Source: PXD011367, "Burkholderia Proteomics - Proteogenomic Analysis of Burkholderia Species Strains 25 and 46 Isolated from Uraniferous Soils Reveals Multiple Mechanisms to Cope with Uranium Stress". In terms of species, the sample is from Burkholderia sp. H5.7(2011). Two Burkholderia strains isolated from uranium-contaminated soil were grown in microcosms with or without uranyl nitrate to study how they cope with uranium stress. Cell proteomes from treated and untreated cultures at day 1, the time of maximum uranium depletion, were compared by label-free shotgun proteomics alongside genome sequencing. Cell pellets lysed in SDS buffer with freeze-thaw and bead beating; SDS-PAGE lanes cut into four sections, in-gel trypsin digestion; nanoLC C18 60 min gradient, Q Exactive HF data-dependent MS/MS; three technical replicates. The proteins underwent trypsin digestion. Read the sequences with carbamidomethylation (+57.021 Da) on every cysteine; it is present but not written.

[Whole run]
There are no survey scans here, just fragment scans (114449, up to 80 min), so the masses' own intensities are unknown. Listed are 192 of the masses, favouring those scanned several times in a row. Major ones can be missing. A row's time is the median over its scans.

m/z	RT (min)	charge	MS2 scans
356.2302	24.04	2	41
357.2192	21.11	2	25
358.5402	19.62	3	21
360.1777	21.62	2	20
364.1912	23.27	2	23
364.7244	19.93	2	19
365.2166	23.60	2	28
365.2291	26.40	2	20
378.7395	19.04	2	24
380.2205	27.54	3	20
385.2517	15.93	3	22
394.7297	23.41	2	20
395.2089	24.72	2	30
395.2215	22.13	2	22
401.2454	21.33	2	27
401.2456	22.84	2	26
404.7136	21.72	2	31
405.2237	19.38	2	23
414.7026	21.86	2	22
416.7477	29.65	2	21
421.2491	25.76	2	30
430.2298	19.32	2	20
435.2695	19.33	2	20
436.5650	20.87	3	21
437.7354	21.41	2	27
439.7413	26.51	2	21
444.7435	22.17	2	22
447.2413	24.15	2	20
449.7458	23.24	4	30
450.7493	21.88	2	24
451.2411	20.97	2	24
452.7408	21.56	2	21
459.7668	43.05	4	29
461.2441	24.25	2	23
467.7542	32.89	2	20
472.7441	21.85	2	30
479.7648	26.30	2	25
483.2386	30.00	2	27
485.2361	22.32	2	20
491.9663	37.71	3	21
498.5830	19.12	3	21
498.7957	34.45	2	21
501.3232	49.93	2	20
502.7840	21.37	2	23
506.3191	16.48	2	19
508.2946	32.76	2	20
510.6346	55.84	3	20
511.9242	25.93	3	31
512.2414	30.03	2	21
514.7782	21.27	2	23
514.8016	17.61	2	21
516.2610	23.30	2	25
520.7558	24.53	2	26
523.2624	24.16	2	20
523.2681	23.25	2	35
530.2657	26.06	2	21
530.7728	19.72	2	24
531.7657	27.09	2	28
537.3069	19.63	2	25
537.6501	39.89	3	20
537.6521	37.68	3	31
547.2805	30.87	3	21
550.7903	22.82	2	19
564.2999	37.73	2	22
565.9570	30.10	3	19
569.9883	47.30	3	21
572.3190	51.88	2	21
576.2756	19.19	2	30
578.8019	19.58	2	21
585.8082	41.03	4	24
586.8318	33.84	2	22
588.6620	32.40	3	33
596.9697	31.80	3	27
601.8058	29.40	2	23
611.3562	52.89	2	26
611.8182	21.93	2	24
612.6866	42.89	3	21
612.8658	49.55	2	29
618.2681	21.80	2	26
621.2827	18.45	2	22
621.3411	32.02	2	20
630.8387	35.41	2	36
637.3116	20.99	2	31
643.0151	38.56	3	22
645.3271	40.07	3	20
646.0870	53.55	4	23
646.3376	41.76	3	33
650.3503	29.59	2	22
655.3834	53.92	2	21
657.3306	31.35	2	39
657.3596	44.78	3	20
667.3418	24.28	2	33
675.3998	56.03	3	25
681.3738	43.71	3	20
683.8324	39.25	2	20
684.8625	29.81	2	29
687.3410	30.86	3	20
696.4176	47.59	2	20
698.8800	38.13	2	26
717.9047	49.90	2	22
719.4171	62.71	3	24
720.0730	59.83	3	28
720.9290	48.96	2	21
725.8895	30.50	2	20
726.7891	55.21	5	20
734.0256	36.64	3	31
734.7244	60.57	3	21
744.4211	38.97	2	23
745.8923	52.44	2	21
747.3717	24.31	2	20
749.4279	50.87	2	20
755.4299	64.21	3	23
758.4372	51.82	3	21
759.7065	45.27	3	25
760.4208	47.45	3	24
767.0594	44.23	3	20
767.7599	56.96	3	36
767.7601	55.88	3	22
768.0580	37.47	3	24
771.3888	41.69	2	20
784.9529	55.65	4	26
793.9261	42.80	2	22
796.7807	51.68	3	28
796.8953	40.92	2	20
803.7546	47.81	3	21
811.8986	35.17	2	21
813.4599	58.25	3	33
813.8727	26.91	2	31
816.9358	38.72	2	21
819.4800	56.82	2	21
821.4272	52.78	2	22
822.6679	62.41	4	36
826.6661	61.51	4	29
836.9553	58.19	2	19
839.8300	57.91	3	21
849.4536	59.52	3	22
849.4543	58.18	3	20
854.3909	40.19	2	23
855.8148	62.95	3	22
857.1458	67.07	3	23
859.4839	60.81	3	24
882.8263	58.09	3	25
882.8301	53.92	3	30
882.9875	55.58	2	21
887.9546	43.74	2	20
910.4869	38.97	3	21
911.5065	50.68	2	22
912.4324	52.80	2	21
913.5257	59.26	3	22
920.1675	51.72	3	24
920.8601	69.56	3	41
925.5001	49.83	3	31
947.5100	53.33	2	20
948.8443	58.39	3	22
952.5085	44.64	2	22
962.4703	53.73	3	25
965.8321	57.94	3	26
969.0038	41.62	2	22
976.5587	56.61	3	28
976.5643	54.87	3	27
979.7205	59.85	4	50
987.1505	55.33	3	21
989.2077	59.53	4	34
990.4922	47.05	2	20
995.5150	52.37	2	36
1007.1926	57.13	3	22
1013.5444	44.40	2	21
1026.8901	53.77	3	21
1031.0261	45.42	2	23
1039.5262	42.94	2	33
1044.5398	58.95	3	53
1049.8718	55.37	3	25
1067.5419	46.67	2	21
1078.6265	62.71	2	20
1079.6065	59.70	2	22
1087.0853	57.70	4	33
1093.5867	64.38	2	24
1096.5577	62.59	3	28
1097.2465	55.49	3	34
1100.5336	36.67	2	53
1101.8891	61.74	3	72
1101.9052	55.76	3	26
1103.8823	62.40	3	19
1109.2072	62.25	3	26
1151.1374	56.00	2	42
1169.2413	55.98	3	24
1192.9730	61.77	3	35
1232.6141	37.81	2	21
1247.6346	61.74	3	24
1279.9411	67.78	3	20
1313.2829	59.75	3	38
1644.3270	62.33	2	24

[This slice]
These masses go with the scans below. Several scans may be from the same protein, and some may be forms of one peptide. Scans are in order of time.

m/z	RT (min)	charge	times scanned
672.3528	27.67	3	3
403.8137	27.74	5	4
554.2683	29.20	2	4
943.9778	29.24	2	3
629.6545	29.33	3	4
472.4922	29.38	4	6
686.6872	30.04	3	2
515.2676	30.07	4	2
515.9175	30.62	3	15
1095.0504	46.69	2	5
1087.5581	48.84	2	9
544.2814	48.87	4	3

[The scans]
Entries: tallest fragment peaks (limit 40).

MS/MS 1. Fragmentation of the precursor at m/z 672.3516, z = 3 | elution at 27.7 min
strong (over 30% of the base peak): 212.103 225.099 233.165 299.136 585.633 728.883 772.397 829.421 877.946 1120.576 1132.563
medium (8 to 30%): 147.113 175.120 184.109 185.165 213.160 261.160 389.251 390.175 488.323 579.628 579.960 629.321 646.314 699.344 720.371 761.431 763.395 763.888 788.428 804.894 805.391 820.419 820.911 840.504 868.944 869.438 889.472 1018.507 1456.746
Likeliest peptide: IFPNSPEENFSHKVNKK
Confidence: 0.99
Annotated peaks: 147.113 (y1), 389.251 (y3), 488.323 (y4), 840.504 (y7), 1456.746 (y12), 728.883 (y12^2+), 772.397 (y13^2+), 829.421 (y14^2+), 877.946 (y15^2+), 585.633 (y15^3+), 261.160 (b2), 720.371 (y12-17^2+), 763.395 (y13-18^2+), 763.888 (y13-17^2+), 820.419 (y14-18^2+), 820.911 (y14-17^2+), 868.944 (y15-18^2+), 869.438 (y15-17^2+), 804.894 (b14-18^2+), 805.391 (b14-17^2+), 233.165 (a2), 184.109 (internal-PN-28), 212.103 (internal-PN), 225.099 (internal-SH), 299.136 (internal-PNS)

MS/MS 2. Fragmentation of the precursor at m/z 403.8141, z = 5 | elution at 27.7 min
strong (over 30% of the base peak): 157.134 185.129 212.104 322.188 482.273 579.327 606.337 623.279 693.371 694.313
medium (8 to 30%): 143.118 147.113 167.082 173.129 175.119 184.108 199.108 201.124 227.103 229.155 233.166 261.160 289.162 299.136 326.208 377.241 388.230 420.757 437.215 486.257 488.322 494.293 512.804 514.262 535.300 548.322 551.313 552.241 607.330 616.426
Same neutral mass as scan 1, at another charge and at about the same time. The peaks in common include scan 1's b2, y1 and y4.
Likeliest peptide: IFPNSPEENFSHKVNKK
Confidence: 0.99
Annotated peaks: 147.113 (y1), 488.322 (y4), 377.241 (y6^2+), 420.757 (y7^2+), 494.293 (y8^2+), 551.313 (y9^2+), 486.257 (y12^3+), 261.160 (b2), 233.166 (a2)

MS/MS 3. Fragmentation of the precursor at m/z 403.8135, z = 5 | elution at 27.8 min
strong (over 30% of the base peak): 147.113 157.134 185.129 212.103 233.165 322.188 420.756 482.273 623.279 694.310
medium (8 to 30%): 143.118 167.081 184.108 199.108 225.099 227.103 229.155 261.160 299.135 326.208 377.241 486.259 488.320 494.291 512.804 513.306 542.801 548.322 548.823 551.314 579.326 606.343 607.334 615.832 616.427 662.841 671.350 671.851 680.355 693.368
Same neutral mass as scan 1, at another charge and at about the same time. Shared peaks include that scan's b2, y1 and y4.
Likeliest peptide: IFPNSPEENFSHKVNKK
Confidence: 0.99
Annotated peaks: 147.113 (y1), 488.320 (y4), 377.241 (y6^2+), 420.756 (y7^2+), 494.291 (y8^2+), 551.314 (y9^2+), 615.832 (y10^2+), 680.355 (y11^2+), 486.259 (y12^3+), 261.160 (b2), 542.801 (y9-17^2+), 671.350 (y11-18^2+), 233.165 (a2), 299.135 (internal-PNS), 671.851 (y11-18^2+ iso1)

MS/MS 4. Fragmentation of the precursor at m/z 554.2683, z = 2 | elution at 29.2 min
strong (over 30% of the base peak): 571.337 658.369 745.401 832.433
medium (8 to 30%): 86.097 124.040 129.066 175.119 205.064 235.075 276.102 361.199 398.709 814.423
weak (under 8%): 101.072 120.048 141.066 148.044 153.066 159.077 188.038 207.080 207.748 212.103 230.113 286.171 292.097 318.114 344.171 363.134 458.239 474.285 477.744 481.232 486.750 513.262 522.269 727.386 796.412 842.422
Likeliest peptide: AGM[Oxidation]SSSPLWR
Confidence: 0.99
Annotated peaks: 175.119 (y1), 361.199 (y2), 474.285 (y3), 571.337 (y4), 658.369 (y5), 745.401 (y6), 832.433 (y7), 129.066 (b2), 276.102 (b3), 363.134 (b4), 344.171 (y2-17), 727.386 (y6-18), 814.423 (y7-18), 481.232 (y8-18^2+), 212.103 (b3-64), 101.072 (a2), 522.269 (p-64^2+), 205.064 (internal-GM[Oxidation]), 207.080 (internal-M[Oxidation]S-28), 235.075 (internal-M[Oxidation]S), 292.097 (internal-GM[Oxidation]S), 86.097 (imm(L/I))

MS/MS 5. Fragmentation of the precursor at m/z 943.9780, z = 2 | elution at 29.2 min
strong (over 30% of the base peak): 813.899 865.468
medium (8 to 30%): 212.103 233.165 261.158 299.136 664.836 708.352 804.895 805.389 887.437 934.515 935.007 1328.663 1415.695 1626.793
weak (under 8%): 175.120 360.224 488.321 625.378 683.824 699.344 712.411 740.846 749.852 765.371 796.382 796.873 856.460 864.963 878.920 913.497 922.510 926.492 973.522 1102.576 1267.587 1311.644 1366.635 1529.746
Relative to scan 1, this peptide measures about 128.09 Da lighter. Recurring here: scan 1's b2. Shifted by that mass, divided by the ion's charge: that scan's y4 to 360.224 (y3 here), y7 to 712.411 (y6 here), y12 to 1328.663 (y11 here), y12^2+ to 664.836 (y11^2+ here), y13^2+ to 708.352 (y12^2+ here).
Likeliest peptide: IFPNSPEENFSHKVNK
Confidence: 0.99
Annotated peaks: 360.224 (y3), 488.321 (y4), 625.378 (y5), 712.411 (y6), 973.522 (y8), 1102.576 (y9), 1328.663 (y11), 664.836 (y11^2+), 1415.695 (y12), 708.352 (y12^2+), 1529.746 (y13), 765.371 (y13^2+), 887.437 (y15^2+), 261.158 (b2), 1626.793 (b14), 813.899 (b14^2+), 1311.644 (y11-17), 699.344 (y12-18^2+), 878.920 (y15-17^2+), 804.895 (b14-18^2+), 805.389 (b14-17^2+), 233.165 (a2), 212.103 (internal-PN), 299.136 (internal-PNS)

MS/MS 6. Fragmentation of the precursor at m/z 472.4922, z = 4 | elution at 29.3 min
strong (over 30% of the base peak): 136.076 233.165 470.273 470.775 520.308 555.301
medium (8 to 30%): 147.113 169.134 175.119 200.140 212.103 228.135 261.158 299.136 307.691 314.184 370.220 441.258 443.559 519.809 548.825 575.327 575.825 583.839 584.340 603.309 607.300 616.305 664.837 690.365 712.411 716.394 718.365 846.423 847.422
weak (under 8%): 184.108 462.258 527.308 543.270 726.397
The same neutral mass as scan 5, in a different charge state and at about the same time. Shared peaks include that scan's b2, y6 and y11^2+.
Likeliest peptide: IFPNSPEENFSHKVNK
Confidence: 0.90
Annotated peaks: 147.113 (y1), 712.411 (y6), 616.305 (y10^2+), 664.837 (y11^2+), 443.559 (y11^3+), 261.158 (b2), 543.270 (y9-17^2+), 607.300 (y10-18^2+), 233.165 (a2)
Apparently also in the isolation window: RVGGANYQVPVEVRPSR, 4+, precursor 471.76. Ions: 175.119 (y1), 370.220 (b4), 441.258 (b5), 555.301 (b6), 718.365 (b7), 846.423 (b8)

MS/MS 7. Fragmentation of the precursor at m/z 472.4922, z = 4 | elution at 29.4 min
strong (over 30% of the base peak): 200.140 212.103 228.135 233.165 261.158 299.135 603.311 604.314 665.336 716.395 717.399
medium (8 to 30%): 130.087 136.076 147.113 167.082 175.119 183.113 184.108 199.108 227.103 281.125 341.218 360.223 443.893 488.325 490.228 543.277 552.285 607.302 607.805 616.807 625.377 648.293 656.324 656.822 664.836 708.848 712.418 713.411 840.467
Same precursor as scan 6 and at about the same time. The peaks in common include scan 6's b2, y1, y6 and y11^2+.
Likeliest peptide: IFPNSPEENFSHKVNK
Confidence: 0.90
Annotated peaks: 147.113 (y1), 360.223 (y3), 488.325 (y4), 625.377 (y5), 712.418 (y6), 664.836 (y11^2+), 261.158 (b2), 130.087 (y1-17), 543.277 (y9-17^2+), 607.302 (y10-18^2+), 607.805 (y10-17^2+), 656.324 (y11-17^2+), 233.165 (a2), 281.125 (internal-PNS-18), 299.135 (internal-PNS), 656.822 (y11-17^2+ iso1)

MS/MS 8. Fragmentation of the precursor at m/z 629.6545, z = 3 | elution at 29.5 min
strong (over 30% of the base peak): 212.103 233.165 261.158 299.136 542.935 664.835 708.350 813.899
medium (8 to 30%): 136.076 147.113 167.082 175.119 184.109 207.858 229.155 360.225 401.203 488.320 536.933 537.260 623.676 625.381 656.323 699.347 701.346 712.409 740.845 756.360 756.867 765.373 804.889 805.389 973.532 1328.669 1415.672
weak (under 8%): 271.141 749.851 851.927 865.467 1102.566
The same neutral mass as scan 5, in a different charge state and at about the same time. Recurring here: that scan's y5, y6, y8, y9, y11, y11^2+, y12^2+ and y13^2+.
Likeliest peptide: IFPNSPEENFSHKVNK
Confidence: 0.99
Annotated peaks: 147.113 (y1), 360.225 (y3), 488.320 (y4), 625.381 (y5), 712.409 (y6), 973.532 (y8), 1102.566 (y9), 1328.669 (y11), 664.835 (y11^2+), 708.350 (y12^2+), 765.373 (y13^2+), 542.935 (y14^3+), 261.158 (b2), 813.899 (b14^2+), 656.323 (y11-17^2+), 699.347 (y12-18^2+), 756.360 (y13-18^2+), 756.867 (y13-17^2+), 804.889 (b14-18^2+), 805.389 (b14-17^2+), 233.165 (a2), 184.109 (internal-PN-28), 212.103 (internal-PN), 299.136 (internal-PNS)

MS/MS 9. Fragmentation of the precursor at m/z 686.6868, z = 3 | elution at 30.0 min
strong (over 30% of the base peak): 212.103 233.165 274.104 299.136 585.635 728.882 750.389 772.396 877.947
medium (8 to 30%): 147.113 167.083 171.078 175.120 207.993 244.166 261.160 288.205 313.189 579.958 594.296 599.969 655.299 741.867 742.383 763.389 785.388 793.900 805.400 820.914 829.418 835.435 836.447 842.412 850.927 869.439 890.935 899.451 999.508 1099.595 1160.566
Likeliest peptide: IFPNSPEENFSHKVNK[Carbamyl]K
Confidence: 0.10
Alternatives: IFPNSPEENFSHK[Carbamyl]VNKK (prob. 0.10); IFPNSPEENFSHKVNKK[Carbamyl] (prob. 0.10)
These differ only in where the modification sits.
Annotated peaks (top candidate): 147.113 (y1), 750.389 (y12^2+), 793.900 (y13^2+), 850.927 (y14^2+), 899.451 (y15^2+), 599.969 (y15^3+), 261.160 (b2), 785.388 (b7), 741.867 (y12-17^2+), 842.412 (y14-17^2+), 890.935 (y15-17^2+), 805.400 (b14-17^2+), 233.165 (a2), 299.136 (internal-PNS)

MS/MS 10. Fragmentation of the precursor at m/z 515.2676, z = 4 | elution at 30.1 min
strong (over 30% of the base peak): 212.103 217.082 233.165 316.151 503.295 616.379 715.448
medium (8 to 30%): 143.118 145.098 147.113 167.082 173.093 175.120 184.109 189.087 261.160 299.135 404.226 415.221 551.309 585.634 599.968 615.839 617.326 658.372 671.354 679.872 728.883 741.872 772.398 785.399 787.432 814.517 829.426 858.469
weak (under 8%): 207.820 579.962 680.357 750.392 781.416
Likeliest peptide: no peptide assigned

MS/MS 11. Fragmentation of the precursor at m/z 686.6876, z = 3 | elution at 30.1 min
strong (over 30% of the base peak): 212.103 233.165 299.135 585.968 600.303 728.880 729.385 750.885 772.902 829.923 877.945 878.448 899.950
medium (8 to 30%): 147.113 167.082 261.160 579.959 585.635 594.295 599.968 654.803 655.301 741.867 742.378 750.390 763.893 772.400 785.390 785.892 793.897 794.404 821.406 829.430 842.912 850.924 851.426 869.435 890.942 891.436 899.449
Likeliest peptide: IFPNSPEENFSHK[Carbamyl]VNKK
Confidence: 0.10
Alternatives: IFPNSPEENFSHKVNK[Carbamyl]K (prob. 0.10); IFPNSPEENFSHKVNKK[Carbamyl] (prob. 0.10)
These differ only in where the modification sits.
Annotated peaks (top candidate): 147.113 (y1), 750.390 (y12^2+), 793.897 (y13^2+), 850.924 (y14^2+), 899.449 (y15^2+), 599.968 (y15^3+), 261.160 (b2), 785.390 (b7), 741.867 (y12-17^2+), 890.942 (y15-17^2+), 233.165 (a2), 299.135 (internal-PNS), 794.404 (y13^2+ iso1), 851.426 (y14^2+ iso1), 891.436 (y15-17^2+ iso1)

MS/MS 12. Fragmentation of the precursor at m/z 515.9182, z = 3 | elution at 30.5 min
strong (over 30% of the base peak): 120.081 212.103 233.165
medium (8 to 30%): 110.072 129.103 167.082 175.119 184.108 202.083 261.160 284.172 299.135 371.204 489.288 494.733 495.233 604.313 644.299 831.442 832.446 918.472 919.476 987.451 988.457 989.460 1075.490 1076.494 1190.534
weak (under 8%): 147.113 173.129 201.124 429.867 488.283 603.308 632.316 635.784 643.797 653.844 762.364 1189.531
Compared with scan 6, the neutral mass is about 341.21 Da lighter. Shared peaks include scan 6's b2 and y1. Moved by the same mass: that scan's y6 to 371.204 (y3 here).
Likeliest peptide: IFPNSPEENFSHK
Confidence: 0.99
Annotated peaks: 147.113 (y1), 284.172 (y2), 371.204 (y3), 632.316 (y5), 987.451 (y8), 261.160 (b2), 129.103 (y1-18), 233.165 (a2), 299.135 (internal-PNS), 110.072 (imm(H)), 120.081 (imm(F))

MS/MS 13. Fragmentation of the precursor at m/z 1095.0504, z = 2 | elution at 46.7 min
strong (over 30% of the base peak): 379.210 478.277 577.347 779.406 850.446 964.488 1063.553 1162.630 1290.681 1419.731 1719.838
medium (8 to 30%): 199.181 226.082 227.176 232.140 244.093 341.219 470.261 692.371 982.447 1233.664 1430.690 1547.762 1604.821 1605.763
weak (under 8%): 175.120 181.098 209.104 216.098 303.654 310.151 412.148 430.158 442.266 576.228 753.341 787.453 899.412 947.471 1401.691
Likeliest peptide: LLNEN[Deamidated]GQEGAVVNASDVVFGR
Confidence: 0.98
Annotated peaks: 175.120 (y1), 232.140 (y2), 379.210 (y3), 478.277 (y4), 577.347 (y5), 692.371 (y6), 779.406 (y7), 850.446 (y8), 964.488 (y9), 1063.553 (y10), 1162.630 (y11), 1233.664 (y12), 1290.681 (y13), 1419.731 (y14), 1604.821 (y16), 1719.838 (y17), 227.176 (b2), 341.219 (b3), 470.261 (b4), 899.412 (b8), 947.471 (y9-17), 753.341 (b7-17), 199.181 (a2), 442.266 (a4), 216.098 (internal-NE-28), 226.082 (internal-NE-18), 244.093 (internal-NE), 430.158 (internal-EN[Deamidated]GQ)

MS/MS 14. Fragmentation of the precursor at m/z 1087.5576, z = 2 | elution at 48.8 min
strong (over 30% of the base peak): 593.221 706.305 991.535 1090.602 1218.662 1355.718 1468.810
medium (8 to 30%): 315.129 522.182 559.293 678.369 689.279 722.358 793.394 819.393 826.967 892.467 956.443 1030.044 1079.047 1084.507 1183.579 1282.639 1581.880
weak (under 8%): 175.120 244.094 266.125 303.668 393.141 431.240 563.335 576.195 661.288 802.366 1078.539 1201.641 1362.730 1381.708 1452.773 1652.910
Likeliest peptide: DYNEALIHQVVVAYQANAR
Confidence: 0.99
Annotated peaks: 175.120 (y1), 431.240 (y4), 559.293 (y5), 722.358 (y6), 793.394 (y7), 892.467 (y8), 991.535 (y9), 1090.602 (y10), 1218.662 (y11), 1355.718 (y12), 678.369 (y12^2+), 1468.810 (y13), 1581.880 (y14), 1652.910 (y15), 826.967 (y15^2+), 1030.044 (y18^2+), 393.141 (b3), 522.182 (b4), 593.221 (b5), 706.305 (b6), 819.393 (b7), 956.443 (b8), 1084.507 (b9), 1183.579 (b10), 1282.639 (b11), 1381.708 (b12), 1452.773 (b13), 1201.641 (y11-17), 576.195 (b5-17), 689.279 (b6-17), 802.366 (b7-17), 1078.539 (p-18^2+), 1079.047 (p-17^2+), 244.094 (internal-NE), 266.125 (internal-HQ), 315.129 (internal-NEA)

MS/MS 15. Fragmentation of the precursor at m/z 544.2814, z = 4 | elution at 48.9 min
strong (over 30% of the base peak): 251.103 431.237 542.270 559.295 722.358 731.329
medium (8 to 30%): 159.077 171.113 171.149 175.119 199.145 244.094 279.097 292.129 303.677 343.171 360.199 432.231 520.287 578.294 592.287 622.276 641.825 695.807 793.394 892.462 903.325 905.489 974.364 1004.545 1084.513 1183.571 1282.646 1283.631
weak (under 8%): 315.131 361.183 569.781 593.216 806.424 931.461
Same neutral mass as scan 14, at another charge and at about the same time. Shared peaks include scan 14's b10, b11, y1, y4, y5, y6, y7 and y8.
Likeliest peptide: DYNEALIHQVVVAYQANAR
Confidence: 0.99
Annotated peaks: 175.119 (y1), 360.199 (y3), 431.237 (y4), 559.295 (y5), 722.358 (y6), 793.394 (y7), 892.462 (y8), 279.097 (b2), 593.216 (b5), 1084.513 (b9), 1183.571 (b10), 592.287 (b10^2+), 1282.646 (b11), 641.825 (b11^2+), 343.171 (y3-17), 542.270 (y5-17), 251.103 (a2), 171.113 (internal-VA), 171.149 (internal-VV-28), 199.145 (internal-VV), 244.094 (internal-NE), 292.129 (internal-YQ), 315.131 (internal-NEA)

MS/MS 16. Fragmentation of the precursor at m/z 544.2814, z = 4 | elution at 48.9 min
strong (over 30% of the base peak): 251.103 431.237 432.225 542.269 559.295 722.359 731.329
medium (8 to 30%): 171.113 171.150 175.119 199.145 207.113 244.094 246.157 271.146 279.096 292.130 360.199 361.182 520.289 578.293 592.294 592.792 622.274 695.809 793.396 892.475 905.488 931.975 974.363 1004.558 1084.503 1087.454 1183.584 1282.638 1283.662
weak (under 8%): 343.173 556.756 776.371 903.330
Same precursor as scan 15 and at about the same time. Shared peaks include that scan's b11, y1, y3, y4, y5, y6, y7 and y8.
Likeliest peptide: DYNEALIHQVVVAYQANAR
Confidence: 0.99
Annotated peaks: 175.119 (y1), 246.157 (y2), 360.199 (y3), 431.237 (y4), 559.295 (y5), 722.359 (y6), 793.396 (y7), 892.475 (y8), 279.096 (b2), 1084.503 (b9), 1183.584 (b10), 592.294 (b10^2+), 1282.638 (b11), 343.173 (y3-17), 542.269 (y5-17), 776.371 (y7-17), 251.103 (a2), 171.113 (internal-VA), 171.150 (internal-VV-28), 199.145 (internal-VV), 244.094 (internal-NE), 292.130 (internal-YQ), 592.792 (b10^2+ iso1)

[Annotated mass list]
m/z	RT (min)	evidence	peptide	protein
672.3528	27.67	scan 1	IFPNSPEENFSHKVNKK	rplD
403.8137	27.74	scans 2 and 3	IFPNSPEENFSHKVNKK	rplD
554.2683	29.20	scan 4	AGM[Oxidation]SSSPLWR	rplD
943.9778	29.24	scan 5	IFPNSPEENFSHKVNK	rplD
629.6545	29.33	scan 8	IFPNSPEENFSHKVNK	rplD
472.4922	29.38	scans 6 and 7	IFPNSPEENFSHKVNK	rplD
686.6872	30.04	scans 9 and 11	IFPNSPEENFSHKVNK[Carbamyl]K (only a guess)	rplD, if the peptide is right
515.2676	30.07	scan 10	unassigned	-
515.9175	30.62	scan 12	IFPNSPEENFSHK	rplD
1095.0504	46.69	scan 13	LLNEN[Deamidated]GQEGAVVNASDVVFGR	rplD
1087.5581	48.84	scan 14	DYNEALIHQVVVAYQANAR	rplD
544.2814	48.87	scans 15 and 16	DYNEALIHQVVVAYQANAR	rplD

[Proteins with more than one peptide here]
- Scans 1, 2, 3, 4, 5, 6, 7, 8, 12, 13, 14, 15 and 16: 6 peptides of Large ribosomal subunit protein uL4 (rplD, A0A095FSX4, Burkholderia cepacia). These scans cover residues 5-44, 74-83 and 88-104 of its 206 residues. Scans 9 and 11 may belong here too.